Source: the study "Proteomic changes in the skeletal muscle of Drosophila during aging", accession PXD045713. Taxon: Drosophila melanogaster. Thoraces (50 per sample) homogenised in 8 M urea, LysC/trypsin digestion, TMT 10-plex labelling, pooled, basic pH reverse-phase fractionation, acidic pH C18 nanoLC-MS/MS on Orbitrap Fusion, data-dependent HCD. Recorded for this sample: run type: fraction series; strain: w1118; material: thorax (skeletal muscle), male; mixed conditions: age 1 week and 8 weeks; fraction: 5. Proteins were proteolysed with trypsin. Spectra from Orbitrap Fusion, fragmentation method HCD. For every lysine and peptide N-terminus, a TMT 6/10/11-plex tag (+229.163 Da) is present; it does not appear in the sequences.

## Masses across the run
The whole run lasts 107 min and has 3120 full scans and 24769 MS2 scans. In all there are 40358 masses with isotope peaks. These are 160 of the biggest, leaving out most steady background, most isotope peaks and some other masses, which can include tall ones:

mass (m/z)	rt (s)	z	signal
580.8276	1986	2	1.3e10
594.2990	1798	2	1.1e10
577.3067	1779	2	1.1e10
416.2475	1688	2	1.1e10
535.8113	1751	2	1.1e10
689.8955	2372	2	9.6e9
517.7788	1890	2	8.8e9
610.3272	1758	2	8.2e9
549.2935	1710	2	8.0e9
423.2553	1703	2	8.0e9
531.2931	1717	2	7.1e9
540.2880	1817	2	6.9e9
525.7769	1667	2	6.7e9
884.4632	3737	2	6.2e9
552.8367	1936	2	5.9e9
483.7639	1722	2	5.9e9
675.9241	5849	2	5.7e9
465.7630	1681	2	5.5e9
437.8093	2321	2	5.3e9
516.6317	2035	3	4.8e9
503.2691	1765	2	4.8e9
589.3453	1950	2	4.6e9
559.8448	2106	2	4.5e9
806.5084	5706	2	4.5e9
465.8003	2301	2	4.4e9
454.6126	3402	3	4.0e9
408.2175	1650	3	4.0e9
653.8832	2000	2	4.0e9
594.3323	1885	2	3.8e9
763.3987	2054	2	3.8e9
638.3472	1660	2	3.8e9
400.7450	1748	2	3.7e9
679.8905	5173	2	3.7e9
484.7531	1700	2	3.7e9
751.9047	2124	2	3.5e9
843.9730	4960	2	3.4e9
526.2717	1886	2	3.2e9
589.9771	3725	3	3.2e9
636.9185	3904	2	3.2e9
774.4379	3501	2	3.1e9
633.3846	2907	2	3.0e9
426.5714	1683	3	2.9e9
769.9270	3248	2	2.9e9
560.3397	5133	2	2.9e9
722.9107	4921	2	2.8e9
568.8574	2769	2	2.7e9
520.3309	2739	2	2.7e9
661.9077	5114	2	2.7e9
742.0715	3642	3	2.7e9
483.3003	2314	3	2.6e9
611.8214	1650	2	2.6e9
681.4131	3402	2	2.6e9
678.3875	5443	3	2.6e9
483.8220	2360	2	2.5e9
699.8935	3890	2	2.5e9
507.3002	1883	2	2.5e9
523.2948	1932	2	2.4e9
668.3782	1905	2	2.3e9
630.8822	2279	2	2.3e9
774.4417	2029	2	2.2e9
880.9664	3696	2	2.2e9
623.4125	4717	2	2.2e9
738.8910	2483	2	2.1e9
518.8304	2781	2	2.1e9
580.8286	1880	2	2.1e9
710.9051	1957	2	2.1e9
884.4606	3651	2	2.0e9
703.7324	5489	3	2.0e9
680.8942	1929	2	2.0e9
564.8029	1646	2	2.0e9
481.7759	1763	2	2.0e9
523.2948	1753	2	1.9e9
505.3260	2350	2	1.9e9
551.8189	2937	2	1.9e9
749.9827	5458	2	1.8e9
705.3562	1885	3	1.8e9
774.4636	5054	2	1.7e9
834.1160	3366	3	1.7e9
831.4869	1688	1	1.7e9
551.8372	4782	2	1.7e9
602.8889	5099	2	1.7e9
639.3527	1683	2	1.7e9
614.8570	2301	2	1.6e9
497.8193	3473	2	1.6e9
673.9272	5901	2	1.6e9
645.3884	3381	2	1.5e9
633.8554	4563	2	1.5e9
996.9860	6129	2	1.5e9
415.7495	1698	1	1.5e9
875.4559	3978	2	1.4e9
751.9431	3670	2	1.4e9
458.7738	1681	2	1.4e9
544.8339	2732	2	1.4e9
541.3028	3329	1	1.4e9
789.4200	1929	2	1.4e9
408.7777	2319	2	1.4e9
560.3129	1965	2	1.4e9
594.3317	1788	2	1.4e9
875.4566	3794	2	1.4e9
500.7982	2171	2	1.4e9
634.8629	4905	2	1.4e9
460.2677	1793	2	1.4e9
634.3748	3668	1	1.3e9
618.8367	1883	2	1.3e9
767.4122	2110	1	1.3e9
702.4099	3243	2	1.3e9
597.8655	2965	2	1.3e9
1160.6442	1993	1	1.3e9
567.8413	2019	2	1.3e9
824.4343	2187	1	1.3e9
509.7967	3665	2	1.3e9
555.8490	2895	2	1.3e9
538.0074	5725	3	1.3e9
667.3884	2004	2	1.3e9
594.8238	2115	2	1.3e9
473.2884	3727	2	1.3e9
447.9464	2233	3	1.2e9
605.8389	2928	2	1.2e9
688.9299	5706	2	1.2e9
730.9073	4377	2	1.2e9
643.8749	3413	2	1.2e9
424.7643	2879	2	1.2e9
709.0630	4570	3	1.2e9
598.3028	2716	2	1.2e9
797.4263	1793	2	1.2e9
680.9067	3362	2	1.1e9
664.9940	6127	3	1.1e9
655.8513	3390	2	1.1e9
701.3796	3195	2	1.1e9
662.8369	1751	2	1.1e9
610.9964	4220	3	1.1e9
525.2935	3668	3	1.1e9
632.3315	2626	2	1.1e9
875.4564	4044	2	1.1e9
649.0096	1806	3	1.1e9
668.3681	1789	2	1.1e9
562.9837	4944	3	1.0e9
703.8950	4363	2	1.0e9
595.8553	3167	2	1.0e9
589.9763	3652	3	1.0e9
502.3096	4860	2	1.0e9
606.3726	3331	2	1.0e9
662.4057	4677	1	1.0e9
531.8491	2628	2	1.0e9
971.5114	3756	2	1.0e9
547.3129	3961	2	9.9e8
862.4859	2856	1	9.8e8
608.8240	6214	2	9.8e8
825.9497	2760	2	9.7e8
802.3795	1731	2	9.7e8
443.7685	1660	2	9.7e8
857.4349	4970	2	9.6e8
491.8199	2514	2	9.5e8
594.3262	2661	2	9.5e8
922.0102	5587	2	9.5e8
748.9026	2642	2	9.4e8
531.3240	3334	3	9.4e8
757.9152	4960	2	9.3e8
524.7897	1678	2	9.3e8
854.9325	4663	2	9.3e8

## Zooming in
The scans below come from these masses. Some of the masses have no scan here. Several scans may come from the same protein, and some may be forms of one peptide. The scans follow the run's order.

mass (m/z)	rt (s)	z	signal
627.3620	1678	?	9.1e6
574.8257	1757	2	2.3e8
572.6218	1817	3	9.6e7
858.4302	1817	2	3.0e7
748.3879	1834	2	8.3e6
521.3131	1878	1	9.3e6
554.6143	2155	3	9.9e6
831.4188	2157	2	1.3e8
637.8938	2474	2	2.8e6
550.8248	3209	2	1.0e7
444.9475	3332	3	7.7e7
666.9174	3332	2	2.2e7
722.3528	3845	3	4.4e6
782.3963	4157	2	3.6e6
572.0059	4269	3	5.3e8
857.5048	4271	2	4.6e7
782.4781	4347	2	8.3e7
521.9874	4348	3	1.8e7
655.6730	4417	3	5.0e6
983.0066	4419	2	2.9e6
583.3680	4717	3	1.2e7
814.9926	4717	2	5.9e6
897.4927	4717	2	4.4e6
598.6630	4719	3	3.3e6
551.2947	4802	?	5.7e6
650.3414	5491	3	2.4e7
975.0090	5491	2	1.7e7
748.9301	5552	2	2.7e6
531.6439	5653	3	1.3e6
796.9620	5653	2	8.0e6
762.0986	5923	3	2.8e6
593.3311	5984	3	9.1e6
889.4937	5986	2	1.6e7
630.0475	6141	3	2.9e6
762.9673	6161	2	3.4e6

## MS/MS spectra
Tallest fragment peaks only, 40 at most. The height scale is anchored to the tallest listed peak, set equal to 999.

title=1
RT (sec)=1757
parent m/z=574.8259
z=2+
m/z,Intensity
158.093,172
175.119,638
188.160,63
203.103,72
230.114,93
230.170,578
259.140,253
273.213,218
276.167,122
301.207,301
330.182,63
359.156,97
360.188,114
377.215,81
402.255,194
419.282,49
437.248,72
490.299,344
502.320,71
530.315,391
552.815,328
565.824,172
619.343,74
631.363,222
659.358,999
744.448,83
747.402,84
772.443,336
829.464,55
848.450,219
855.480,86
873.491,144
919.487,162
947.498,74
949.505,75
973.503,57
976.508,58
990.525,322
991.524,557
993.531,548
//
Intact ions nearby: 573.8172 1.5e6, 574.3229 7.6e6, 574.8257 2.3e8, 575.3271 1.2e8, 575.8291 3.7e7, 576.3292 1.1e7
Best candidate: ATQELTTR (confidence 0.99)
Peak labels:
| m/z | ion |
|---|---|
| 175.119 | y1 |
| 276.167 | y2 |
| 377.215 | y3 |
| 490.299 | y4 |
| 619.343 | y5 |
| 747.402 | y6 |
| 848.450 | y7 |
| 301.207 | b1 |
| 402.255 | b2 |
| 530.315 | b3 |
| 659.358 | b4 |
| 772.443 | b5 |
| 873.491 | b6 |
| 158.093 | y1-NH3 |
| 259.140 | y2-NH3 |
| 360.188 | y3-NH3 |
| 855.480 | b6-H2O |
| 273.213 | a1 |
| 502.320 | a3 |
| 631.363 | a4 |
| 744.448 | a5 |
| 565.824 | prec-H2O²⁺ |
| 203.103 | internal-TT |
| 230.114 | internal-TQ |
| 359.156 | internal-TQE |
| 230.170 | intact tag |

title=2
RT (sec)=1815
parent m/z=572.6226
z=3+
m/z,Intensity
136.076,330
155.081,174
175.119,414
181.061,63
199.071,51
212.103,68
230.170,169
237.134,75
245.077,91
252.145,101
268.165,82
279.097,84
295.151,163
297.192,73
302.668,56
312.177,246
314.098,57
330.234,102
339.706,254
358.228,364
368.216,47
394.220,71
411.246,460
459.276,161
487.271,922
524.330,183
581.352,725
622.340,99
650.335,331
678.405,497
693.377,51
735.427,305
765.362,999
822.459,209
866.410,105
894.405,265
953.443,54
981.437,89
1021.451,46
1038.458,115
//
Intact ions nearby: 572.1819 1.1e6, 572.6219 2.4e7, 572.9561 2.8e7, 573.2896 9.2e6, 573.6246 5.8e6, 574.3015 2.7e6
Best candidate: QEYDESGPGIVHR (confidence 0.99)
Peak labels:
| m/z | ion |
|---|---|
| 175.119 | y1 |
| 312.177 | y2 |
| 411.246 | y3 |
| 524.330 | y4 |
| 581.352 | y5 |
| 678.405 | y6 |
| 339.706 | y6²⁺ |
| 735.427 | y7 |
| 368.216 | y7²⁺ |
| 822.459 | y8 |
| 358.228 | b1 |
| 487.271 | b2 |
| 650.335 | b3 |
| 765.362 | b4 |
| 894.405 | b5 |
| 981.437 | b6 |
| 1038.458 | b7 |
| 295.151 | y2-NH3 |
| 394.220 | y3-NH3 |
| 330.234 | a1 |
| 459.276 | a2 |
| 622.340 | a3 |
| 866.410 | a5 |
| 953.443 | a6 |
| 155.081 | internal-GP |
| 212.103 | internal-GPG |
| 237.134 | internal-VH |
| 245.077 | internal-DE |
| 268.165 | internal-PGI |
| 279.097 | internal-YD |
| 136.076 | immonium Y |
| 230.170 | intact tag |

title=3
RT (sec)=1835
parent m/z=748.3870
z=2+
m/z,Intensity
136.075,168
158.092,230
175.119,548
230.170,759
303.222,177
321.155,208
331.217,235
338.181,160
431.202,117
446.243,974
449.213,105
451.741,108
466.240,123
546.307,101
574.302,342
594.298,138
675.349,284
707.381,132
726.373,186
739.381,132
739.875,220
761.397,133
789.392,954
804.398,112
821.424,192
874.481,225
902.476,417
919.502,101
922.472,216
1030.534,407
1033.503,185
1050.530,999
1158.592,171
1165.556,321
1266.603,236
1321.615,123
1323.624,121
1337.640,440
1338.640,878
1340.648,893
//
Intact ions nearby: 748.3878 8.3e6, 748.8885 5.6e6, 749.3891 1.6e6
Best candidate: TDQTNLQQYR (confidence 0.99)
Peak labels:
| m/z | ion |
|---|---|
| 175.119 | y1 |
| 338.181 | y2 |
| 466.240 | y3 |
| 594.298 | y4 |
| 707.381 | y5 |
| 821.424 | y6 |
| 922.472 | y7 |
| 1050.530 | y8 |
| 1165.556 | y9 |
| 331.217 | b1 |
| 446.243 | b2 |
| 574.302 | b3 |
| 675.349 | b4 |
| 789.392 | b5 |
| 902.476 | b6 |
| 1030.534 | b7 |
| 1158.592 | b8 |
| 158.092 | y1-NH3 |
| 321.155 | y2-NH3 |
| 449.213 | y3-NH3 |
| 804.398 | y6-NH3 |
| 1033.503 | y8-NH3 |
| 303.222 | a1 |
| 546.307 | a3 |
| 761.397 | a5 |
| 874.481 | a6 |
| 739.381 | prec-H2O²⁺ |
| 739.875 | prec-NH3²⁺ |
| 136.075 | immonium Y |
| 230.170 | intact tag |

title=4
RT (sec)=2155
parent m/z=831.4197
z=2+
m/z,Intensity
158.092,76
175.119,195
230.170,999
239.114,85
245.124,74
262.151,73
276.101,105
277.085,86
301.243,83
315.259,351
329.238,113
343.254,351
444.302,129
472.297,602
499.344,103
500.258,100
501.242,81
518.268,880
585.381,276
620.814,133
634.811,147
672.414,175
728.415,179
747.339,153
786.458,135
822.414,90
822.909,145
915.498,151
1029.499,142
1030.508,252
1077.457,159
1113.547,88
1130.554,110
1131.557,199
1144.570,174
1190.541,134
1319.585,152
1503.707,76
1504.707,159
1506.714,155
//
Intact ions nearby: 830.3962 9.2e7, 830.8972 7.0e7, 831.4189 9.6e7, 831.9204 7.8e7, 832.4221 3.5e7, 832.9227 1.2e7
Best candidate: IELSNENDQQSR (confidence 0.99)
Peak labels:
| m/z | ion |
|---|---|
| 175.119 | y1 |
| 262.151 | y2 |
| 518.268 | y4 |
| 747.339 | y6 |
| 1077.457 | y9 |
| 1190.541 | y10 |
| 1319.585 | y11 |
| 343.254 | b1 |
| 472.297 | b2 |
| 585.381 | b3 |
| 672.414 | b4 |
| 786.458 | b5 |
| 915.498 | b6 |
| 1144.570 | b8 |
| 158.092 | y1-NH3 |
| 245.124 | y2-NH3 |
| 500.258 | y4-H2O |
| 501.242 | y4-NH3 |
| 315.259 | a1 |
| 444.302 | a2 |
| 822.414 | prec-H2O²⁺ |
| 822.909 | prec-NH3²⁺ |
| 230.170 | intact tag |

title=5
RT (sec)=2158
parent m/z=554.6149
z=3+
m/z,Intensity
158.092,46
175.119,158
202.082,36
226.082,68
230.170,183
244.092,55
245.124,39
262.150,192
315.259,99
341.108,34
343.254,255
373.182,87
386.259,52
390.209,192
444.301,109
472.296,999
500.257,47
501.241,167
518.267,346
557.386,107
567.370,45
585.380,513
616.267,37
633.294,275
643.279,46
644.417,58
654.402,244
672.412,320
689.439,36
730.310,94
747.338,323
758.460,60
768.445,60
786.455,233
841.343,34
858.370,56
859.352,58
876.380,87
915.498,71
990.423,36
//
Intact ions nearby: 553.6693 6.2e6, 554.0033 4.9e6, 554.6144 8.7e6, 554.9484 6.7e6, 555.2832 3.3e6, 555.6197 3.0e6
The same neutral mass as scan 4, in a different charge state and at about the same time. Recurring here: that scan's b3, b4, b5, b6, y1, y2, y4 and y6.
Best candidate: IELSNENDQQSR (confidence 0.99)
Peak labels:
| m/z | ion |
|---|---|
| 175.119 | y1 |
| 262.150 | y2 |
| 390.209 | y3 |
| 518.267 | y4 |
| 633.294 | y5 |
| 747.338 | y6 |
| 876.380 | y7 |
| 990.423 | y8 |
| 343.254 | b1 |
| 472.296 | b2 |
| 585.380 | b3 |
| 672.412 | b4 |
| 786.455 | b5 |
| 915.498 | b6 |
| 158.092 | y1-NH3 |
| 245.124 | y2-NH3 |
| 373.182 | y3-NH3 |
| 500.257 | y4-H2O |
| 501.241 | y4-NH3 |
| 616.267 | y5-NH3 |
| 730.310 | y6-NH3 |
| 858.370 | y7-H2O |
| 859.352 | y7-NH3 |
| 567.370 | b3-H2O |
| 654.402 | b4-H2O |
| 768.445 | b5-H2O |
| 315.259 | a1 |
| 444.301 | a2 |
| 557.386 | a3 |
| 644.417 | a4 |
| 758.460 | a5 |
| 202.082 | internal-SN |
| 226.082 | internal-NE-H2O |
| 244.092 | internal-NE |
| 230.170 | intact tag |

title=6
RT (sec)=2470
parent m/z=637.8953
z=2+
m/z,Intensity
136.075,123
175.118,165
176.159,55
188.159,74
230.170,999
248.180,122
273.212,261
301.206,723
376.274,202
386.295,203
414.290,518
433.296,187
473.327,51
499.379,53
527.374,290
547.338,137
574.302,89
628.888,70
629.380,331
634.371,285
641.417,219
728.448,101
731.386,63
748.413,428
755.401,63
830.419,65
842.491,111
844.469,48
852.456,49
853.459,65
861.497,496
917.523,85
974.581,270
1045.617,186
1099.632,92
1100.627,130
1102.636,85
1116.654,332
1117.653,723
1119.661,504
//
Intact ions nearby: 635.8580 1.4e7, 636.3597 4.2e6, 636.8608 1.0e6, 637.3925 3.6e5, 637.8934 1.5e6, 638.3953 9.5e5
Best candidate: AILNSNGK (confidence 0.99)
Peak labels:
| m/z | ion |
|---|---|
| 376.274 | y1 |
| 433.296 | y2 |
| 547.338 | y3 |
| 634.371 | y4 |
| 748.413 | y5 |
| 861.497 | y6 |
| 974.581 | y7 |
| 301.206 | b1 |
| 414.290 | b2 |
| 527.374 | b3 |
| 641.417 | b4 |
| 728.448 | b5 |
| 842.491 | b6 |
| 731.386 | y5-NH3 |
| 844.469 | y6-NH3 |
| 273.212 | a1 |
| 386.295 | a2 |
| 499.379 | a3 |
| 628.888 | prec-H2O²⁺ |
| 629.380 | prec-NH3²⁺ |
| 230.170 | intact tag |

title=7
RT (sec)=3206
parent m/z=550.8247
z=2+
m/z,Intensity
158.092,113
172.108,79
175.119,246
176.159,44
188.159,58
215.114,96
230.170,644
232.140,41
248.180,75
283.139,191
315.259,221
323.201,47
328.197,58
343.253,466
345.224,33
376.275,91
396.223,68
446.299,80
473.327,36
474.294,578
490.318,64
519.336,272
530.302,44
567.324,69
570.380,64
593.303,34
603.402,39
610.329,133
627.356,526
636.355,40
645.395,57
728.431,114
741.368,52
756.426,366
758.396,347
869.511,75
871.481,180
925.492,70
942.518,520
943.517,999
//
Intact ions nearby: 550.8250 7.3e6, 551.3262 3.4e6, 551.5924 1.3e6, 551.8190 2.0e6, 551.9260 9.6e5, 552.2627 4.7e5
Best candidate: LMPGQLGR (confidence 0.95)
Peak labels:
| m/z | ion |
|---|---|
| 175.119 | y1 |
| 232.140 | y2 |
| 345.224 | y3 |
| 530.302 | y5 |
| 627.356 | y6 |
| 758.396 | y7 |
| 343.253 | b1 |
| 474.294 | b2 |
| 756.426 | b5 |
| 869.511 | b6 |
| 158.092 | y1-NH3 |
| 215.114 | y2-NH3 |
| 328.197 | y3-NH3 |
| 610.329 | y6-NH3 |
| 741.368 | y7-NH3 |
| 315.259 | a1 |
| 446.299 | a2 |
| 728.431 | a5 |
| 283.139 | internal-PGQ |
| 396.223 | internal-PGQL |
| 230.170 | intact tag |

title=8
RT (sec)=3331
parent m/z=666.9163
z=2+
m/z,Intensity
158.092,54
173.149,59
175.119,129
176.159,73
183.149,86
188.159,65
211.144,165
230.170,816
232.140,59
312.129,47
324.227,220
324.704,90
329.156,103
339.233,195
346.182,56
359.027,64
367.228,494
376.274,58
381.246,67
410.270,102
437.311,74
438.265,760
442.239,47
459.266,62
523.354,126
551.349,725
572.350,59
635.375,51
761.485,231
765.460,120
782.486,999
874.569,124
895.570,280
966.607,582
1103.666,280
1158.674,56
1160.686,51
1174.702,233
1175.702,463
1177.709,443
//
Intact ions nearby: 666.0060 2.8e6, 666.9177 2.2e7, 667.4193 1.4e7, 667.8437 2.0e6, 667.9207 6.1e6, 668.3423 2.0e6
Best candidate: HAIPIIINGR (confidence 0.99)
Peak labels:
| m/z | ion |
|---|---|
| 175.119 | y1 |
| 232.140 | y2 |
| 346.182 | y3 |
| 459.266 | y4 |
| 572.350 | y5 |
| 782.486 | y7 |
| 895.570 | y8 |
| 966.607 | y9 |
| 367.228 | b1 |
| 438.265 | b2 |
| 551.349 | b3 |
| 761.485 | b5 |
| 381.246 | b5²⁺ |
| 874.569 | b6 |
| 158.092 | y1-NH3 |
| 329.156 | y3-NH3 |
| 442.239 | y4-NH3 |
| 765.460 | y7-NH3 |
| 339.233 | a1 |
| 410.270 | a2 |
| 523.354 | a3 |
| 183.149 | internal-IP-CO |
| 211.144 | internal-IP |
| 324.227 | internal-IPI |
| 437.311 | internal-IPII |
| 230.170 | intact tag |

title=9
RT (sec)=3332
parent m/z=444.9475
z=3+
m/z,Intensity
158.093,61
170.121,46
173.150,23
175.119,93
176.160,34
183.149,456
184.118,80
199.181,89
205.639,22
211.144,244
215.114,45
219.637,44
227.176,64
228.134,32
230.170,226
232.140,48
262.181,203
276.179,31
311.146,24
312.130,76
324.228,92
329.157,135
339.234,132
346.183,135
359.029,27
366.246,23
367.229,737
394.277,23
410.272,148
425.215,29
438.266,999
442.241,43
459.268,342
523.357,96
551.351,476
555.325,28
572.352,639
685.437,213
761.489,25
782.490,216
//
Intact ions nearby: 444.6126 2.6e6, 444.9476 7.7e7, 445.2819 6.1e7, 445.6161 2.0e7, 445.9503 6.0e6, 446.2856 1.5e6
Same neutral mass as scan 8, in a different charge state and at about the same time. Recurring here: scan 8's b3, b5, y1, y2, y3, y4, y5 and y7.
Best candidate: HAIPIIINGR (confidence 0.99)
Peak labels:
| m/z | ion |
|---|---|
| 175.119 | y1 |
| 232.140 | y2 |
| 346.183 | y3 |
| 459.268 | y4 |
| 572.352 | y5 |
| 685.437 | y6 |
| 782.490 | y7 |
| 367.229 | b1 |
| 184.118 | b1²⁺ |
| 438.266 | b2 |
| 219.637 | b2²⁺ |
| 551.351 | b3 |
| 276.179 | b3²⁺ |
| 761.489 | b5 |
| 158.093 | y1-NH3 |
| 215.114 | y2-NH3 |
| 329.157 | y3-NH3 |
| 442.241 | y4-NH3 |
| 555.325 | y5-NH3 |
| 339.234 | a1 |
| 410.272 | a2 |
| 523.357 | a3 |
| 183.149 | internal-IP-CO |
| 199.181 | internal-II-CO |
| 211.144 | internal-IP |
| 227.176 | internal-II |
| 228.134 | internal-IN |
| 324.228 | internal-IPI |
| 230.170 | intact tag |

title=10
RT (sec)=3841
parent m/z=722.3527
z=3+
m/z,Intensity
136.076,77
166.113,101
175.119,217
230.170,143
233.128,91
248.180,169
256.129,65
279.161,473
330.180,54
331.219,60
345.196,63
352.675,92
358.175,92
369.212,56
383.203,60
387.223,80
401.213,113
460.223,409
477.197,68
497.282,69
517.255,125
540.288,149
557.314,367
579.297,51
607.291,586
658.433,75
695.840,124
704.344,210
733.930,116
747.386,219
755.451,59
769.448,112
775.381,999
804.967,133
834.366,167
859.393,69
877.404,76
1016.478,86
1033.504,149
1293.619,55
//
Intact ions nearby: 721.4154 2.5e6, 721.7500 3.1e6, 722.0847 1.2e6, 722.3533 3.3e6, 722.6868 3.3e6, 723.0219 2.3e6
Best candidate: DDFPAPPYPYTDPERR (confidence 0.99)
Peak labels:
| m/z | ion |
|---|---|
| 175.119 | y1 |
| 331.219 | y2 |
| 166.113 | y2²⁺ |
| 557.314 | y4 |
| 279.161 | y4²⁺ |
| 1033.504 | y8 |
| 517.255 | y8²⁺ |
| 1293.619 | y10 |
| 695.840 | y11²⁺ |
| 345.196 | b1 |
| 460.223 | b2 |
| 607.291 | b3 |
| 704.344 | b4 |
| 775.381 | b5 |
| 540.288 | y4-NH3 |
| 1016.478 | y8-NH3 |
| 579.297 | a3 |
| 747.386 | a5 |
| 358.175 | internal-PPY |
| 383.203 | internal-PER |
| 477.197 | internal-PYTD |
| 136.076 | immonium Y |
| 230.170 | intact tag |

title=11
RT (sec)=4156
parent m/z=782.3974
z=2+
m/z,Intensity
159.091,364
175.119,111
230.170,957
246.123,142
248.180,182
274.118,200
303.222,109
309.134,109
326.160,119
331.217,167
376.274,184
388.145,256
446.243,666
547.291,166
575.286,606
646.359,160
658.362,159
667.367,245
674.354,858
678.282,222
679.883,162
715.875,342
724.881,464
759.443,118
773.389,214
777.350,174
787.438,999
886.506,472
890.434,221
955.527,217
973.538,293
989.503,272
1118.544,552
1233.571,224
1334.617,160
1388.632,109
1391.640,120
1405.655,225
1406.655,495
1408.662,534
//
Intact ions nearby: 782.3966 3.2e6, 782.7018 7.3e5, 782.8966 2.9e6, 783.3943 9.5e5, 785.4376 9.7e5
Best candidate: TDEVLVSWRDD (confidence 0.99)
Peak labels:
| m/z | ion |
|---|---|
| 678.282 | y5 |
| 777.350 | y6 |
| 890.434 | y7 |
| 989.503 | y8 |
| 1118.544 | y9 |
| 1233.571 | y10 |
| 331.217 | b1 |
| 446.243 | b2 |
| 575.286 | b3 |
| 674.354 | b4 |
| 787.438 | b5 |
| 886.506 | b6 |
| 973.538 | b7 |
| 658.362 | b9²⁺ |
| 715.875 | b10²⁺ |
| 388.145 | y3-NH3 |
| 955.527 | b7-H2O |
| 303.222 | a1 |
| 547.291 | a3 |
| 646.359 | a4 |
| 759.443 | a5 |
| 773.389 | prec-H2O²⁺ |
| 246.123 | internal-SW-CO |
| 274.118 | internal-SW |
| 159.091 | immonium W |
| 230.170 | intact tag |

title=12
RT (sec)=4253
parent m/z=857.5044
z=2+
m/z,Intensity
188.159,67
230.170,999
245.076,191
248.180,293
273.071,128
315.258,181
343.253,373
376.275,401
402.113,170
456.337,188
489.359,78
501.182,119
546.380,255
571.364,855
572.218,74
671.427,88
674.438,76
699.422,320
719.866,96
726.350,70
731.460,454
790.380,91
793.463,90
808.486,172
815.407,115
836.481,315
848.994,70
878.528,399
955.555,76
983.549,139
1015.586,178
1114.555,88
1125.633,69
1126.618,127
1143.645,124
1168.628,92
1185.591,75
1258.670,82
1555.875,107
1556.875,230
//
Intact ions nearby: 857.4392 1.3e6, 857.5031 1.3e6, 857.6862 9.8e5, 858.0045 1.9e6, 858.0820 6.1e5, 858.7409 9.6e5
Best candidate: LLDQHFGQGLK (confidence 0.99)
Peak labels:
| m/z | ion |
|---|---|
| 376.275 | y1 |
| 489.359 | y2 |
| 546.380 | y3 |
| 674.438 | y4 |
| 731.460 | y5 |
| 878.528 | y6 |
| 1015.586 | y7 |
| 1143.645 | y8 |
| 1258.670 | y9 |
| 343.253 | b1 |
| 456.337 | b2 |
| 571.364 | b3 |
| 699.422 | b4 |
| 836.481 | b5 |
| 983.549 | b6 |
| 1168.628 | b8 |
| 1126.618 | y8-NH3 |
| 315.258 | a1 |
| 671.427 | a4 |
| 808.486 | a5 |
| 955.555 | a6 |
| 848.994 | prec-NH3²⁺ |
| 230.170 | intact tag |

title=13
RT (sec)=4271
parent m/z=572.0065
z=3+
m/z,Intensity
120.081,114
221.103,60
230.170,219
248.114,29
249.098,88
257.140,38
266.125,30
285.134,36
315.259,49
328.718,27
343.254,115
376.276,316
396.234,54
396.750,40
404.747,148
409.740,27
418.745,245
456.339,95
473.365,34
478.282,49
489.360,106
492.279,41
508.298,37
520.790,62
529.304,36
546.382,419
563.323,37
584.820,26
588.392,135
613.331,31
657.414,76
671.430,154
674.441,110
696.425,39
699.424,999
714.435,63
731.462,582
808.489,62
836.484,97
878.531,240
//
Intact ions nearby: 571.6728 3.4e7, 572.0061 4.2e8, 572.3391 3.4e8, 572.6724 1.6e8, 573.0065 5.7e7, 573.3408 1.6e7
The same neutral mass as scan 12, at another charge and at about the same time. The peaks in common include scan 12's b4, b5, y1, y2, y3, y4, y5 and y6.
Best candidate: LLDQHFGQGLK (confidence 0.99)
Peak labels:
| m/z | ion |
|---|---|
| 376.276 | y1 |
| 489.360 | y2 |
| 546.382 | y3 |
| 674.441 | y4 |
| 731.462 | y5 |
| 878.531 | y6 |
| 508.298 | y7²⁺ |
| 343.254 | b1 |
| 456.339 | b2 |
| 699.424 | b4 |
| 836.484 | b5 |
| 418.745 | b5²⁺ |
| 492.279 | b6²⁺ |
| 520.790 | b7²⁺ |
| 584.820 | b8²⁺ |
| 613.331 | b9²⁺ |
| 657.414 | y4-NH3 |
| 714.435 | y5-NH3 |
| 409.740 | b5-H2O²⁺ |
| 315.259 | a1 |
| 671.430 | a4 |
| 808.489 | a5 |
| 257.140 | internal-HF-CO |
| 266.125 | internal-QH |
| 285.134 | internal-HF |
| 120.081 | immonium F |
| 230.170 | intact tag |

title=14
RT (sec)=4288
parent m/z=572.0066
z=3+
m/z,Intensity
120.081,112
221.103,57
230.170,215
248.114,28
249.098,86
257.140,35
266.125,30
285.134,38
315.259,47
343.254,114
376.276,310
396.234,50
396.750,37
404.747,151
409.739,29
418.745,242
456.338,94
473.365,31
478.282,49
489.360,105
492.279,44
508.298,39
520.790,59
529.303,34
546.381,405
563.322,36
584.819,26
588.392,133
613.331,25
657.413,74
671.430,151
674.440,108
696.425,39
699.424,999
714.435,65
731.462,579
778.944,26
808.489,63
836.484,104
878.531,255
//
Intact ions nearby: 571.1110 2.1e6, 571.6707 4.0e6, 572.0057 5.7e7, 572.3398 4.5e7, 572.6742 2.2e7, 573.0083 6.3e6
Same precursor as scan 13 and at about the same time. Shared peaks include that scan's b9²⁺, y1, y2, y3, y4, y5, y6 and y7²⁺.
Best candidate: LLDQHFGQGLK (confidence 0.99)
Peak labels:
| m/z | ion |
|---|---|
| 376.276 | y1 |
| 489.360 | y2 |
| 546.381 | y3 |
| 674.440 | y4 |
| 731.462 | y5 |
| 878.531 | y6 |
| 508.298 | y7²⁺ |
| 343.254 | b1 |
| 456.338 | b2 |
| 699.424 | b4 |
| 836.484 | b5 |
| 418.745 | b5²⁺ |
| 492.279 | b6²⁺ |
| 520.790 | b7²⁺ |
| 584.819 | b8²⁺ |
| 613.331 | b9²⁺ |
| 657.413 | y4-NH3 |
| 714.435 | y5-NH3 |
| 409.739 | b5-H2O²⁺ |
| 315.259 | a1 |
| 671.430 | a4 |
| 808.489 | a5 |
| 257.140 | internal-HF-CO |
| 266.125 | internal-QH |
| 285.134 | internal-HF |
| 120.081 | immonium F |
| 230.170 | intact tag |

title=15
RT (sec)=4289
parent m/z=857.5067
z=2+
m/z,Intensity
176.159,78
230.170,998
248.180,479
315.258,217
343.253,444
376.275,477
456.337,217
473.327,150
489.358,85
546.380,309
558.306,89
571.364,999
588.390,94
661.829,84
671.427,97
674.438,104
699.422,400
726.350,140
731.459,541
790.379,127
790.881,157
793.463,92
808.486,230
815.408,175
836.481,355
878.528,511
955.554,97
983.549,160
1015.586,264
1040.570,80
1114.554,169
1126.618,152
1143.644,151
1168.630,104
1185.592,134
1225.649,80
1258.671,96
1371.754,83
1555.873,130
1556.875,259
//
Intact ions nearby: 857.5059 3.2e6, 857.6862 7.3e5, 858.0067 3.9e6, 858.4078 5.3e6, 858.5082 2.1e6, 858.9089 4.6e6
Same neutral mass as scan 14, in a different charge state and at about the same time. Shared peaks include that scan's b4, b5, y1, y2, y3, y4, y5 and y6.
Best candidate: LLDQHFGQGLK (confidence 0.99)
Peak labels:
| m/z | ion |
|---|---|
| 376.275 | y1 |
| 489.358 | y2 |
| 546.380 | y3 |
| 674.438 | y4 |
| 731.459 | y5 |
| 878.528 | y6 |
| 1015.586 | y7 |
| 1143.644 | y8 |
| 1258.671 | y9 |
| 1371.754 | y10 |
| 343.253 | b1 |
| 456.337 | b2 |
| 571.364 | b3 |
| 699.422 | b4 |
| 836.481 | b5 |
| 983.549 | b6 |
| 1040.570 | b7 |
| 1168.630 | b8 |
| 1225.649 | b9 |
| 1126.618 | y8-NH3 |
| 315.258 | a1 |
| 671.427 | a4 |
| 808.486 | a5 |
| 955.554 | a6 |
| 230.170 | intact tag |

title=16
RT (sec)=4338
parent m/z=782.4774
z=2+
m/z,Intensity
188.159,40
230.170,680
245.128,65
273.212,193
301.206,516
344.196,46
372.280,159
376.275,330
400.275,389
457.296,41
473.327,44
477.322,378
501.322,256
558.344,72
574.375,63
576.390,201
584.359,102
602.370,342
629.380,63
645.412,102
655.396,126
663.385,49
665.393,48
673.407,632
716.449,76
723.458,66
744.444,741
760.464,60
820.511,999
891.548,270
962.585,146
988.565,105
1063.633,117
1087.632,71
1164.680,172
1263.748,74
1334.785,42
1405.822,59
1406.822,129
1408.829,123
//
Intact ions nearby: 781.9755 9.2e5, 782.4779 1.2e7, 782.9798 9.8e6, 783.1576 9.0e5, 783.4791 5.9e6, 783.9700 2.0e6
Best candidate: AVTTAAPFVTK (confidence 0.99)
Peak labels:
| m/z | ion |
|---|---|
| 376.275 | y1 |
| 477.322 | y2 |
| 576.390 | y3 |
| 723.458 | y4 |
| 820.511 | y5 |
| 891.548 | y6 |
| 962.585 | y7 |
| 1063.633 | y8 |
| 1164.680 | y9 |
| 1263.748 | y10 |
| 301.206 | b1 |
| 400.275 | b2 |
| 501.322 | b3 |
| 602.370 | b4 |
| 673.407 | b5 |
| 744.444 | b6 |
| 988.565 | b8 |
| 1087.632 | b9 |
| 584.359 | b4-H2O |
| 655.396 | b5-H2O |
| 273.212 | a1 |
| 372.280 | a2 |
| 473.327 | a3 |
| 574.375 | a4 |
| 645.412 | a5 |
| 716.449 | a6 |
| 245.128 | internal-PF |
| 344.196 | internal-PFV |
| 230.170 | intact tag |

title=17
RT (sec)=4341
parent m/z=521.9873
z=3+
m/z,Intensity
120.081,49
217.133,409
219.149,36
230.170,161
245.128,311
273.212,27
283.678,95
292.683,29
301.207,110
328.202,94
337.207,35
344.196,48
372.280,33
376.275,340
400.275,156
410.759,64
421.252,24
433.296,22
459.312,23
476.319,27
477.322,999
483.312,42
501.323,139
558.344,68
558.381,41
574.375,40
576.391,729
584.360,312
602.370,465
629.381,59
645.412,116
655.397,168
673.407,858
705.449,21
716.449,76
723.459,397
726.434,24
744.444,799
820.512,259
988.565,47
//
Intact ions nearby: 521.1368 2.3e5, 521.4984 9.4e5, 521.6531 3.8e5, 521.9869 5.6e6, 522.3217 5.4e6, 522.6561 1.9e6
The same neutral mass as scan 16, in a different charge state and at about the same time. The peaks in common include scan 16's b5, b6, b8, y1, y2, y3, y4 and y5.
Best candidate: AVTTAAPFVTK (confidence 0.99)
Peak labels:
| m/z | ion |
|---|---|
| 376.275 | y1 |
| 477.322 | y2 |
| 576.391 | y3 |
| 723.459 | y4 |
| 820.512 | y5 |
| 410.759 | y5²⁺ |
| 301.207 | b1 |
| 400.275 | b2 |
| 501.323 | b3 |
| 602.370 | b4 |
| 673.407 | b5 |
| 744.444 | b6 |
| 988.565 | b8 |
| 459.312 | y2-H2O |
| 558.381 | y3-H2O |
| 705.449 | y4-H2O |
| 483.312 | b3-H2O |
| 584.360 | b4-H2O |
| 655.397 | b5-H2O |
| 726.434 | b6-H2O |
| 273.212 | a1 |
| 372.280 | a2 |
| 574.375 | a4 |
| 645.412 | a5 |
| 716.449 | a6 |
| 217.133 | internal-PF-CO |
| 245.128 | internal-PF |
| 344.196 | internal-PFV |
| 120.081 | immonium F |
| 230.170 | intact tag |

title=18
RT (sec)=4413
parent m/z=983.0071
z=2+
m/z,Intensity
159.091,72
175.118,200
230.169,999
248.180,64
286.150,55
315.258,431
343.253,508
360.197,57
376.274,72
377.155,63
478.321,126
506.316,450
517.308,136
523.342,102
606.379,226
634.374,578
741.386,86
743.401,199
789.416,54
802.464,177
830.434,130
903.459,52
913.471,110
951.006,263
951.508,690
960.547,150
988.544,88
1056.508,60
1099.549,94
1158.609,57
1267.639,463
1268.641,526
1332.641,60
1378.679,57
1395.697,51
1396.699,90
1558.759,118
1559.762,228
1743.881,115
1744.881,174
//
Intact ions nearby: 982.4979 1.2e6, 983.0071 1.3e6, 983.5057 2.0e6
Best candidate: IYQPAWM(+15.99)SPETLQR (confidence 0.99)
Peak labels:
| m/z | ion |
|---|---|
| 175.118 | y1 |
| 517.308 | y4 |
| 743.401 | y6 |
| 830.434 | y7 |
| 343.253 | b1 |
| 506.316 | b2 |
| 634.374 | b3 |
| 802.464 | b5 |
| 988.544 | b6 |
| 286.150 | y2-NH3 |
| 913.471 | y8-CH4SO |
| 1099.549 | y9-CH4SO |
| 1267.639 | y11-CH4SO |
| 1395.697 | y12-CH4SO |
| 1558.759 | y13-CH4SO |
| 1158.609 | b8-CH4SO |
| 315.258 | a1 |
| 478.321 | a2 |
| 606.379 | a3 |
| 960.547 | a6 |
| 951.006 | prec-CH4SO²⁺ |
| 159.091 | immonium W |
| 230.169 | intact tag |
| 1268.641 | y11-CH4SO isotope |

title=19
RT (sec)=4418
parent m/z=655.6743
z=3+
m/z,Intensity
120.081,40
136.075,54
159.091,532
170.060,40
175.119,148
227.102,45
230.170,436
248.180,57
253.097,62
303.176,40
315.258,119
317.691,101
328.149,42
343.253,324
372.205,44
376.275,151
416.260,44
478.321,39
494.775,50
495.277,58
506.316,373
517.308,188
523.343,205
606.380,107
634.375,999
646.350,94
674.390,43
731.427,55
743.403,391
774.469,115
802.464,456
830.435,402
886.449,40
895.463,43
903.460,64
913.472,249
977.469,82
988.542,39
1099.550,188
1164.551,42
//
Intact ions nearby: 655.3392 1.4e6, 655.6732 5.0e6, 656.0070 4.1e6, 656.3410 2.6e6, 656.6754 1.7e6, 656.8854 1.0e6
Same neutral mass as scan 18, at another charge and at about the same time. The peaks in common include that scan's b2, b3, b5, b6, y1, y4, y6 and y7.
Best candidate: IYQPAWM(+15.99)SPETLQR (confidence 0.99)
Peak labels:
| m/z | ion |
|---|---|
| 175.119 | y1 |
| 303.176 | y2 |
| 416.260 | y3 |
| 517.308 | y4 |
| 646.350 | y5 |
| 743.403 | y6 |
| 372.205 | y6²⁺ |
| 830.435 | y7 |
| 977.469 | y8 |
| 343.253 | b1 |
| 506.316 | b2 |
| 634.375 | b3 |
| 731.427 | b4 |
| 802.464 | b5 |
| 988.542 | b6 |
| 913.472 | y8-CH4SO |
| 1099.550 | y9-CH4SO |
| 315.258 | a1 |
| 478.321 | a2 |
| 606.380 | a3 |
| 774.469 | a5 |
| 227.102 | internal-PE |
| 328.149 | internal-PET |
| 136.075 | immonium Y |
| 159.091 | immonium W |
| 230.170 | intact tag |

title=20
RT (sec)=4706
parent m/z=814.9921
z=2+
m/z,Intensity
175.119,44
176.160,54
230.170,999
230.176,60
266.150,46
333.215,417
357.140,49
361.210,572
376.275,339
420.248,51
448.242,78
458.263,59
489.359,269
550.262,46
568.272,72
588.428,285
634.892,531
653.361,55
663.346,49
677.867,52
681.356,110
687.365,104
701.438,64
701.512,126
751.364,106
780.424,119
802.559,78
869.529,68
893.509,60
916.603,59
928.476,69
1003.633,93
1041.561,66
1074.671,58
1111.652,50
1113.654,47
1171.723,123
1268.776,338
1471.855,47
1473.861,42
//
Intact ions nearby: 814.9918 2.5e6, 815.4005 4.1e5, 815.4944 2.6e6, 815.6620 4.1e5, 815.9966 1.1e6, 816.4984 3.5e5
Best candidate: MPPASNTIVLK (confidence 0.99)
Peak labels:
| m/z | ion |
|---|---|
| 376.275 | y1 |
| 489.359 | y2 |
| 588.428 | y3 |
| 701.512 | y4 |
| 802.559 | y5 |
| 916.603 | y6 |
| 1003.633 | y7 |
| 1074.671 | y8 |
| 1171.723 | y9 |
| 1268.776 | y10 |
| 634.892 | y10²⁺ |
| 361.210 | b1 |
| 458.263 | b2 |
| 928.476 | b7 |
| 1041.561 | b8 |
| 333.215 | a1 |
| 266.150 | internal-PPA |
| 568.272 | internal-PPASNT |
| 230.170 | intact tag |

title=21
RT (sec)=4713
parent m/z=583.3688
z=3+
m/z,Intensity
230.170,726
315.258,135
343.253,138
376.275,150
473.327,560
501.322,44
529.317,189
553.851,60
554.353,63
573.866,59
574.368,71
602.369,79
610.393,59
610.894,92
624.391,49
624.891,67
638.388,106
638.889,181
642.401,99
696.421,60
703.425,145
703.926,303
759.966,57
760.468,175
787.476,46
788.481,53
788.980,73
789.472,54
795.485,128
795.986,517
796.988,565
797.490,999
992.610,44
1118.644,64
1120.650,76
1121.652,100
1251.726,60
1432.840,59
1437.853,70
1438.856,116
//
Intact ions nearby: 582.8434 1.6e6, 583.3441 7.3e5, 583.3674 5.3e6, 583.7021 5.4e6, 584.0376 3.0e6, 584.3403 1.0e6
Best candidate: IGEIFKEPK (confidence 0.99)
Peak labels:
| m/z | ion |
|---|---|
| 376.275 | y1 |
| 473.327 | y2 |
| 602.369 | y3 |
| 553.851 | y5²⁺ |
| 610.393 | y6²⁺ |
| 703.425 | y8²⁺ |
| 343.253 | b1 |
| 529.317 | b3 |
| 642.401 | b4 |
| 789.472 | b5 |
| 573.866 | b6²⁺ |
| 638.388 | b7²⁺ |
| 624.391 | b4-H2O |
| 315.258 | a1 |
| 501.322 | a3 |
| 230.170 | intact tag |
| 554.353 | y5²⁺ isotope |
| 574.368 | b6²⁺ isotope |

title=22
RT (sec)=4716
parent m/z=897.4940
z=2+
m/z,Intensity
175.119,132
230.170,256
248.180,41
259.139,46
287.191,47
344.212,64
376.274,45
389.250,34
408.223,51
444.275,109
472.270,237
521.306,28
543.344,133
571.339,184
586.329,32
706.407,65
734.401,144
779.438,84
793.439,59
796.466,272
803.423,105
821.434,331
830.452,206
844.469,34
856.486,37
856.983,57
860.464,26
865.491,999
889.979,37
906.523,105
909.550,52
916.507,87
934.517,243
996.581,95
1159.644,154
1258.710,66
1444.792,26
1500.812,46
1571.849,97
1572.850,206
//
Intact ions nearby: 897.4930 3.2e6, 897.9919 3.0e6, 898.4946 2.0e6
Best candidate: GGQVYSIPLGGM(+15.99)LTR (confidence 0.99)
Peak labels:
| m/z | ion |
|---|---|
| 175.119 | y1 |
| 389.250 | y3 |
| 860.464 | y8 |
| 287.191 | b1 |
| 344.212 | b2 |
| 472.270 | b3 |
| 571.339 | b4 |
| 734.401 | b5 |
| 821.434 | b6 |
| 934.517 | b7 |
| 259.139 | y2-NH3 |
| 586.329 | y6-CH4SO |
| 796.466 | y8-CH4SO |
| 909.550 | y9-CH4SO |
| 996.581 | y10-CH4SO |
| 1159.644 | y11-CH4SO |
| 1258.710 | y12-CH4SO |
| 803.423 | b6-H2O |
| 916.507 | b7-H2O |
| 1500.812 | b13-H2O |
| 444.275 | a3 |
| 543.344 | a4 |
| 706.407 | a5 |
| 793.439 | a6 |
| 906.523 | a7 |
| 865.491 | prec-CH4SO²⁺ |
| 230.170 | intact tag |

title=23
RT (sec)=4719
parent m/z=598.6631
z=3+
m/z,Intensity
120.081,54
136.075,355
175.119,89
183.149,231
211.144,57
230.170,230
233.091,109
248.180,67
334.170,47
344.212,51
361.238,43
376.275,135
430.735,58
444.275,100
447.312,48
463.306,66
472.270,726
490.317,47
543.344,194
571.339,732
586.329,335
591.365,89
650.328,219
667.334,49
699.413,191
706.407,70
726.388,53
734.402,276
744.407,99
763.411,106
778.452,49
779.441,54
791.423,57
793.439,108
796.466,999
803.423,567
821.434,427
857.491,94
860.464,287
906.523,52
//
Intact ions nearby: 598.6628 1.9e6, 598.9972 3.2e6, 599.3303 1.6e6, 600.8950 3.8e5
The same neutral mass as scan 22, at another charge and at about the same time. Recurring here: that scan's b2, b3, b4, b5, b6, y1 and y8.
Best candidate: GGQVYSIPLGGM(+15.99)LTR (confidence 0.99)
Peak labels:
| m/z | ion |
|---|---|
| 175.119 | y1 |
| 650.328 | y6 |
| 763.411 | y7 |
| 860.464 | y8 |
| 430.735 | y8²⁺ |
| 344.212 | b2 |
| 472.270 | b3 |
| 571.339 | b4 |
| 734.402 | b5 |
| 821.434 | b6 |
| 586.329 | y6-CH4SO |
| 699.413 | y7-CH4SO |
| 796.466 | y8-CH4SO |
| 803.423 | b6-H2O |
| 444.275 | a3 |
| 543.344 | a4 |
| 706.407 | a5 |
| 793.439 | a6 |
| 183.149 | internal-IP-CO |
| 211.144 | internal-IP |
| 136.075 | immonium Y |
| 230.170 | intact tag |

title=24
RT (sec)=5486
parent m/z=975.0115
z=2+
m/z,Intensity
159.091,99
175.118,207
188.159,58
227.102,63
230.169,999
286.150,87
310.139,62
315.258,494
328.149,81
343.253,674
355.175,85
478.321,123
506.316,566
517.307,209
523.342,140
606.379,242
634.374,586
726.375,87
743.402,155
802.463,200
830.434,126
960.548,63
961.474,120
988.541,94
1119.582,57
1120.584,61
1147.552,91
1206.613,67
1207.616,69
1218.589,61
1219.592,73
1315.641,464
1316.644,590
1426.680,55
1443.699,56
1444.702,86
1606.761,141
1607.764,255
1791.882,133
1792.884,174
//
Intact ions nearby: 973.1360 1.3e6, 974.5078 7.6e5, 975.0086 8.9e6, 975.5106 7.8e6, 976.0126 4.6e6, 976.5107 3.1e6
Compared with scan 18, this peptide measures about 15.99 Da lighter. The peaks in common include that scan's b2, b3, b5, b6, y1, y4, y6 and y7.
Best candidate: IYQPAWMSPETLQR (confidence 0.99)
Peak labels:
| m/z | ion |
|---|---|
| 175.118 | y1 |
| 517.307 | y4 |
| 743.402 | y6 |
| 830.434 | y7 |
| 961.474 | y8 |
| 1147.552 | y9 |
| 1218.589 | y10 |
| 1315.641 | y11 |
| 1443.699 | y12 |
| 1606.761 | y13 |
| 343.253 | b1 |
| 506.316 | b2 |
| 634.374 | b3 |
| 802.463 | b5 |
| 988.541 | b6 |
| 1119.582 | b7 |
| 1206.613 | b8 |
| 286.150 | y2-NH3 |
| 726.375 | y6-NH3 |
| 1426.680 | y12-NH3 |
| 315.258 | a1 |
| 478.321 | a2 |
| 606.379 | a3 |
| 960.548 | a6 |
| 227.102 | internal-PE |
| 310.139 | internal-PET-H2O |
| 328.149 | internal-PET |
| 355.175 | internal-PAW |
| 159.091 | immonium W |
| 230.169 | intact tag |
| 1120.584 | b7 isotope |
| 1207.616 | b8 isotope |
| 1219.592 | y10 isotope |
| 1316.644 | y11 isotope |
| 1444.702 | y12 isotope |
| 1607.764 | y13 isotope |

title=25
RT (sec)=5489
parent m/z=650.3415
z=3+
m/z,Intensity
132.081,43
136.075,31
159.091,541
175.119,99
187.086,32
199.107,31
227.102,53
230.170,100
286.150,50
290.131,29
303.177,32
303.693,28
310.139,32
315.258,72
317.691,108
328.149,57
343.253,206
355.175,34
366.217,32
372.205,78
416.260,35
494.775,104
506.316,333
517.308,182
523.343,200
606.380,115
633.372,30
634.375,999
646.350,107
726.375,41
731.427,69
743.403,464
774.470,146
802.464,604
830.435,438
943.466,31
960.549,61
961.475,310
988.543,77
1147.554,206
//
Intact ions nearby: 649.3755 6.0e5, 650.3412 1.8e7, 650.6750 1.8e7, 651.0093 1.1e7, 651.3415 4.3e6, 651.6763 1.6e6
The same neutral mass as scan 24, at another charge and at about the same time. The peaks in common include scan 24's b5, b6, y1, y4, y6, y7, y8 and y9.
Best candidate: IYQPAWMSPETLQR (confidence 0.99)
Peak labels:
| m/z | ion |
|---|---|
| 175.119 | y1 |
| 303.177 | y2 |
| 416.260 | y3 |
| 517.308 | y4 |
| 646.350 | y5 |
| 743.403 | y6 |
| 372.205 | y6²⁺ |
| 830.435 | y7 |
| 961.475 | y8 |
| 1147.554 | y9 |
| 343.253 | b1 |
| 506.316 | b2 |
| 634.375 | b3 |
| 731.427 | b4 |
| 802.464 | b5 |
| 988.543 | b6 |
| 286.150 | y2-NH3 |
| 726.375 | y6-NH3 |
| 943.466 | y8-H2O |
| 315.258 | a1 |
| 606.380 | a3 |
| 774.470 | a5 |
| 960.549 | a6 |
| 199.107 | internal-PE-CO |
| 227.102 | internal-PE |
| 310.139 | internal-PET-H2O |
| 328.149 | internal-PET |
| 355.175 | internal-PAW |
| 136.075 | immonium Y |
| 159.091 | immonium W |
| 230.170 | intact tag |

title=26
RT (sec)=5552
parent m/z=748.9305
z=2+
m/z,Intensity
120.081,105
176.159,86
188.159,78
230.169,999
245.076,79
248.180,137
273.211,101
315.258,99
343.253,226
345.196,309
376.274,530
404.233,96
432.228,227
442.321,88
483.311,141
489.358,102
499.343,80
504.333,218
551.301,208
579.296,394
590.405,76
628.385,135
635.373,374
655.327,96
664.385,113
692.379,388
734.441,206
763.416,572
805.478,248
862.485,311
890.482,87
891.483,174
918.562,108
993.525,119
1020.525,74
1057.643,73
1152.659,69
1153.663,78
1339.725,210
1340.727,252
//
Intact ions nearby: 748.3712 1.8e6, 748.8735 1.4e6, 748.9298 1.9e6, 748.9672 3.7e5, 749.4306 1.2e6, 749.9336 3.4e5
Best candidate: DSFLAVMQK (confidence 0.99)
Peak labels:
| m/z | ion |
|---|---|
| 376.274 | y1 |
| 504.333 | y2 |
| 635.373 | y3 |
| 734.441 | y4 |
| 805.478 | y5 |
| 918.562 | y6 |
| 1152.659 | y8 |
| 345.196 | b1 |
| 432.228 | b2 |
| 579.296 | b3 |
| 692.379 | b4 |
| 763.416 | b5 |
| 862.485 | b6 |
| 993.525 | b7 |
| 404.233 | a2 |
| 551.301 | a3 |
| 664.385 | a4 |
| 120.081 | immonium F |
| 230.169 | intact tag |
| 1153.663 | y8 isotope |

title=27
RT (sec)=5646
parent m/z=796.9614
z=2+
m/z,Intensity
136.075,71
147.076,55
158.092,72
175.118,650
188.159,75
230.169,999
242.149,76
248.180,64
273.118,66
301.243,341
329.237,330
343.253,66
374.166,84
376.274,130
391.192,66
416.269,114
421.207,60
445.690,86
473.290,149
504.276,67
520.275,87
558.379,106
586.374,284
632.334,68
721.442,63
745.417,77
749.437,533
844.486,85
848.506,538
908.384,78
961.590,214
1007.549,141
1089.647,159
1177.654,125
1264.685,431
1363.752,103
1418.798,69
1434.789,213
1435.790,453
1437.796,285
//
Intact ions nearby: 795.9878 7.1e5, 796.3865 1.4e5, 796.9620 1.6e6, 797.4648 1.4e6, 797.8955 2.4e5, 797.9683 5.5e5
Best candidate: VSGLYVIQITDR (confidence 0.99)
Peak labels:
| m/z | ion |
|---|---|
| 175.118 | y1 |
| 391.192 | y3 |
| 504.276 | y4 |
| 632.334 | y5 |
| 745.417 | y6 |
| 844.486 | y7 |
| 1007.549 | y8 |
| 1177.654 | y10 |
| 1264.685 | y11 |
| 329.237 | b1 |
| 416.269 | b2 |
| 473.290 | b3 |
| 586.374 | b4 |
| 749.437 | b5 |
| 848.506 | b6 |
| 961.590 | b7 |
| 1089.647 | b8 |
| 1418.798 | b11 |
| 158.092 | y1-NH3 |
| 273.118 | y2-NH3 |
| 374.166 | y3-NH3 |
| 301.243 | a1 |
| 558.379 | a4 |
| 721.442 | a5 |
| 242.149 | internal-IQ |
| 421.207 | internal-SGLY |
| 136.075 | immonium Y |
| 230.169 | intact tag |

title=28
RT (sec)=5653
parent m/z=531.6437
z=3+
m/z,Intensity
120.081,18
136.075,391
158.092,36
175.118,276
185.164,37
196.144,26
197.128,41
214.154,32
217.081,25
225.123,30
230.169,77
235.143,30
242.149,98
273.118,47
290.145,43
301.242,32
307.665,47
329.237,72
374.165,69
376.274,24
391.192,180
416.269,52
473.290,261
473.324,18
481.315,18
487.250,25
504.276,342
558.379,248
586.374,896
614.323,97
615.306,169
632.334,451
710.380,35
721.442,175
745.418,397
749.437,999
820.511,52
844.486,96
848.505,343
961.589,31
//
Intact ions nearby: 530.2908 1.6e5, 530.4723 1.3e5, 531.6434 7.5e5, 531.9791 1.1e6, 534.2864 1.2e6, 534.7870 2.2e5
Same neutral mass as scan 27, at another charge and at about the same time. Shared peaks include that scan's b6, b7, y1, y3, y4, y5, y6 and y7.
Best candidate: VSGLYVIQITDR (confidence 0.99)
Peak labels:
| m/z | ion |
|---|---|
| 175.118 | y1 |
| 290.145 | y2 |
| 391.192 | y3 |
| 504.276 | y4 |
| 632.334 | y5 |
| 745.418 | y6 |
| 844.486 | y7 |
| 329.237 | b1 |
| 416.269 | b2 |
| 473.290 | b3 |
| 586.374 | b4 |
| 749.437 | b5 |
| 848.505 | b6 |
| 961.589 | b7 |
| 158.092 | y1-NH3 |
| 273.118 | y2-NH3 |
| 374.165 | y3-NH3 |
| 487.250 | y4-NH3 |
| 614.323 | y5-H2O |
| 615.306 | y5-NH3 |
| 307.665 | y5-H2O²⁺ |
| 301.242 | a1 |
| 558.379 | a4 |
| 721.442 | a5 |
| 820.511 | a6 |
| 214.154 | internal-IQ-CO |
| 217.081 | internal-TD |
| 242.149 | internal-IQ |
| 136.075 | immonium Y |
| 230.169 | intact tag |

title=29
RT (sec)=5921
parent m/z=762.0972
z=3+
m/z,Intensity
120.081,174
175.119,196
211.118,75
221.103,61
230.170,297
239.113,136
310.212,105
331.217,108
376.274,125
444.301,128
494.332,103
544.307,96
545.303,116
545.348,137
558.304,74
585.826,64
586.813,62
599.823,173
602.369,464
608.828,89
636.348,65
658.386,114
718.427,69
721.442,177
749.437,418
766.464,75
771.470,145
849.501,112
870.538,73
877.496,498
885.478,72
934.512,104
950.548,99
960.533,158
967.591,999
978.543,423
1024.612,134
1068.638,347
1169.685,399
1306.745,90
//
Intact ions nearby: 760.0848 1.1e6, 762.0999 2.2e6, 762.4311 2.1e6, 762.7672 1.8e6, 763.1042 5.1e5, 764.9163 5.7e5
Best candidate: TITGFQTHTTPVLLAIGER (confidence 0.99)
Peak labels:
| m/z | ion |
|---|---|
| 175.119 | y1 |
| 545.303 | y5 |
| 658.386 | y6 |
| 771.470 | y7 |
| 870.538 | y8 |
| 967.591 | y9 |
| 1068.638 | y10 |
| 1169.685 | y11 |
| 1306.745 | y12 |
| 331.217 | b1 |
| 444.301 | b2 |
| 545.348 | b3 |
| 602.369 | b4 |
| 749.437 | b5 |
| 877.496 | b6 |
| 978.543 | b7 |
| 558.304 | b8²⁺ |
| 608.828 | b9²⁺ |
| 960.533 | b7-H2O |
| 599.823 | b9-H2O²⁺ |
| 721.442 | a5 |
| 849.501 | a6 |
| 950.548 | a7 |
| 211.118 | internal-TH-CO |
| 221.103 | internal-TH-H2O |
| 239.113 | internal-TH |
| 310.212 | internal-PVL |
| 494.332 | internal-PVLLA |
| 120.081 | immonium F |
| 230.170 | intact tag |

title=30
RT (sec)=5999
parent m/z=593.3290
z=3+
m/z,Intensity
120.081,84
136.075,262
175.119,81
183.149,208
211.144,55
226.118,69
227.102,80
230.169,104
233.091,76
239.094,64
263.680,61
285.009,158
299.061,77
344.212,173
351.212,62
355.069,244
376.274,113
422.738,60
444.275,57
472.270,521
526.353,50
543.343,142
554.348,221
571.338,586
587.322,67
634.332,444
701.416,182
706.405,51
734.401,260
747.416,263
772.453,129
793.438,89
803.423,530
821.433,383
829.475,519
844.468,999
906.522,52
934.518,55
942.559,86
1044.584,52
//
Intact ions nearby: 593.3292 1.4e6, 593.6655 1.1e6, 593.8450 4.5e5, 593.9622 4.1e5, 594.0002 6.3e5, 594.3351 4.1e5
Relative to scan 23, this peptide measures about 16.00 Da lighter. Recurring here: scan 23's b2, b3, b4, b5, b6 and y1. Moved by the same mass, divided by the ion's charge: scan 23's y6 to 634.332, y7 to 747.416, y8 to 844.468, y8²⁺ to 422.738.
Best candidate: GGQVYSIPLGGMLTR (confidence 0.99)
Peak labels:
| m/z | ion |
|---|---|
| 175.119 | y1 |
| 634.332 | y6 |
| 747.416 | y7 |
| 844.468 | y8 |
| 422.738 | y8²⁺ |
| 1044.584 | y10 |
| 344.212 | b2 |
| 472.270 | b3 |
| 571.338 | b4 |
| 734.401 | b5 |
| 821.433 | b6 |
| 934.518 | b7 |
| 803.423 | b6-H2O |
| 444.275 | a3 |
| 543.343 | a4 |
| 706.405 | a5 |
| 793.438 | a6 |
| 906.522 | a7 |
| 587.322 | prec-H2O³⁺ |
| 183.149 | internal-IP-CO |
| 211.144 | internal-IP |
| 136.075 | immonium Y |
| 230.169 | intact tag |

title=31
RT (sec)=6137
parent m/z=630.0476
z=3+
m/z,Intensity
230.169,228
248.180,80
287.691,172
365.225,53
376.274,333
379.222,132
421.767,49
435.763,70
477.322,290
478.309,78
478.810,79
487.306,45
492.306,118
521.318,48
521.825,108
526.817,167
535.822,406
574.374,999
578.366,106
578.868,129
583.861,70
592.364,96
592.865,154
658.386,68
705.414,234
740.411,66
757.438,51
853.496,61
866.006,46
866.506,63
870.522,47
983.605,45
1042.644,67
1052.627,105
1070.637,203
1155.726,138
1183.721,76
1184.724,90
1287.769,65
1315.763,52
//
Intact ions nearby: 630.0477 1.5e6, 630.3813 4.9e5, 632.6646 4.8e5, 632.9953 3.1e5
Best candidate: LREELLSIMPTK (confidence 0.99)
Peak labels:
| m/z | ion |
|---|---|
| 376.274 | y1 |
| 477.322 | y2 |
| 574.374 | y3 |
| 287.691 | y3²⁺ |
| 705.414 | y4 |
| 757.438 | b4 |
| 379.222 | b4²⁺ |
| 870.522 | b5 |
| 435.763 | b5²⁺ |
| 983.605 | b6 |
| 492.306 | b6²⁺ |
| 1070.637 | b7 |
| 535.822 | b7²⁺ |
| 1183.721 | b8 |
| 592.364 | b8²⁺ |
| 740.411 | b4-NH3 |
| 853.496 | b5-NH3 |
| 1052.627 | b7-H2O |
| 526.817 | b7-H2O²⁺ |
| 1042.644 | a7 |
| 1155.726 | a8 |
| 230.169 | intact tag |
| 1184.724 | b8 isotope |

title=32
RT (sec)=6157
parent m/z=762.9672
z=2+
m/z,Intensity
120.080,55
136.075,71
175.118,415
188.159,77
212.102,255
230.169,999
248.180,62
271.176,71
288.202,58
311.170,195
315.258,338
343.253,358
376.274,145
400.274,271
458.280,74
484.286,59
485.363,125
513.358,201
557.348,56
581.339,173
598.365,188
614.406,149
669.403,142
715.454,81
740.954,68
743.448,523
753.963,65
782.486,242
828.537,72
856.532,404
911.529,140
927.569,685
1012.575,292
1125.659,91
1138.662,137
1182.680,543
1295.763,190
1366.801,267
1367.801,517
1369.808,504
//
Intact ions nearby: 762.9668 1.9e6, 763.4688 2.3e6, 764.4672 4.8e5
Best candidate: LGLTELAPNVIR (confidence 0.99)
Peak labels:
| m/z | ion |
|---|---|
| 175.118 | y1 |
| 288.202 | y2 |
| 598.365 | y5 |
| 669.403 | y6 |
| 782.486 | y7 |
| 911.529 | y8 |
| 1012.575 | y9 |
| 1125.659 | y10 |
| 1182.680 | y11 |
| 343.253 | b1 |
| 400.274 | b2 |
| 513.358 | b3 |
| 614.406 | b4 |
| 743.448 | b5 |
| 856.532 | b6 |
| 927.569 | b7 |
| 1138.662 | b9 |
| 271.176 | y2-NH3 |
| 484.286 | y4-NH3 |
| 581.339 | y5-NH3 |
| 315.258 | a1 |
| 485.363 | a3 |
| 715.454 | a5 |
| 828.537 | a6 |
| 753.963 | prec-H2O²⁺ |
| 212.102 | internal-PN |
| 311.170 | internal-PNV |
| 230.169 | intact tag |

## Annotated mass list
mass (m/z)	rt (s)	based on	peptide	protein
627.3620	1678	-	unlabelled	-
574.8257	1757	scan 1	ATQELTTR	Gclm
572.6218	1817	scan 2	QEYDESGPGIVHR	Act79B (or a close relative)
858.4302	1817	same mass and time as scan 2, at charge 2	QEYDESGPGIVHR	Act79B (or a close relative)
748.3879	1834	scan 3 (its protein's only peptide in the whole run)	TDQTNLQQYR	mbt (rests on one peptide)
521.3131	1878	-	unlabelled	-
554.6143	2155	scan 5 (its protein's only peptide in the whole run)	IELSNENDQQSR	eIF4B (rests on one peptide)
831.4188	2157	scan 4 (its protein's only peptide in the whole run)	IELSNENDQQSR	eIF4B (rests on one peptide)
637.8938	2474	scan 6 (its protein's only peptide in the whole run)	AILNSNGK	FI03862p (B5RJM2) (rests on one peptide)
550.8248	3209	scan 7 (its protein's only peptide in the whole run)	LMPGQLGR	RE06041p (A9UNH6) (rests on one peptide)
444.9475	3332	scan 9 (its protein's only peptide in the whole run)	HAIPIIINGR	bel (rests on one peptide)
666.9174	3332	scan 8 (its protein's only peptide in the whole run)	HAIPIIINGR	bel (rests on one peptide)
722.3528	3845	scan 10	DDFPAPPYPYTDPERR	Unc-115a
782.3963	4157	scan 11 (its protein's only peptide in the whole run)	TDEVLVSWRDD	Tcs3 (rests on one peptide)
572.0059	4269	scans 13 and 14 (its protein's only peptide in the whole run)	LLDQHFGQGLK	l(2)efl (rests on one peptide)
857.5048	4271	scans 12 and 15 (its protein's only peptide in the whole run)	LLDQHFGQGLK	l(2)efl (rests on one peptide)
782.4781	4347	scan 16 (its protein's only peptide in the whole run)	AVTTAAPFVTK	Lsd-2 (rests on one peptide)
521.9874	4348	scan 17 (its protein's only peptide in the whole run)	AVTTAAPFVTK	Lsd-2 (rests on one peptide)
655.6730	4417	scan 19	IYQPAWM(+15.99)SPETLQR	Ilk
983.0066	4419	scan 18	IYQPAWM(+15.99)SPETLQR	Ilk
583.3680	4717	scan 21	IGEIFKEPK	Rpn1
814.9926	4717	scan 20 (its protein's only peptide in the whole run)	MPPASNTIVLK	Novel acetylcholine receptor chaperone (Q8T0T9) (rests on one peptide)
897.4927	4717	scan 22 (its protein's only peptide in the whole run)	GGQVYSIPLGGM(+15.99)LTR	Prosbeta1 (rests on one peptide)
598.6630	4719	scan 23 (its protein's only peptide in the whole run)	GGQVYSIPLGGM(+15.99)LTR	Prosbeta1 (rests on one peptide)
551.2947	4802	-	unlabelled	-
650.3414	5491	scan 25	IYQPAWMSPETLQR	Ilk
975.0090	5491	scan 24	IYQPAWMSPETLQR	Ilk
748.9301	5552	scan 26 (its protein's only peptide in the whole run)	DSFLAVMQK	MIP05965p (C1C3H6) (rests on one peptide)
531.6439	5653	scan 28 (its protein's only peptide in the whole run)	VSGLYVIQITDR	Lamtor3 (rests on one peptide)
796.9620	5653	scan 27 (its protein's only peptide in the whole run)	VSGLYVIQITDR	Lamtor3 (rests on one peptide)
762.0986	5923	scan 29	TITGFQTHTTPVLLAIGER	Rpn1
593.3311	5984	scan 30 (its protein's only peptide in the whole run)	GGQVYSIPLGGMLTR	Prosbeta1 (rests on one peptide)
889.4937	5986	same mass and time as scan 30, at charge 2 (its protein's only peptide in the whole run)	GGQVYSIPLGGMLTR	Prosbeta1 (rests on one peptide)
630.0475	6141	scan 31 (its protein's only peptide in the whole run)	LREELLSIMPTK	Cyp12d1-d (or a close relative) (rests on one peptide)
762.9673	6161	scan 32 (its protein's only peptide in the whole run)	LGLTELAPNVIR	Neuralized-like protein 2 (Q9W112) (rests on one peptide)

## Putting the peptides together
- Scans 21 and 29: 2 peptides of 26S proteasome non-ATPase regulatory subunit 2 (Rpn1, Q9VW54). These scans cover residues 274-282 and 872-890 of its 919 residues.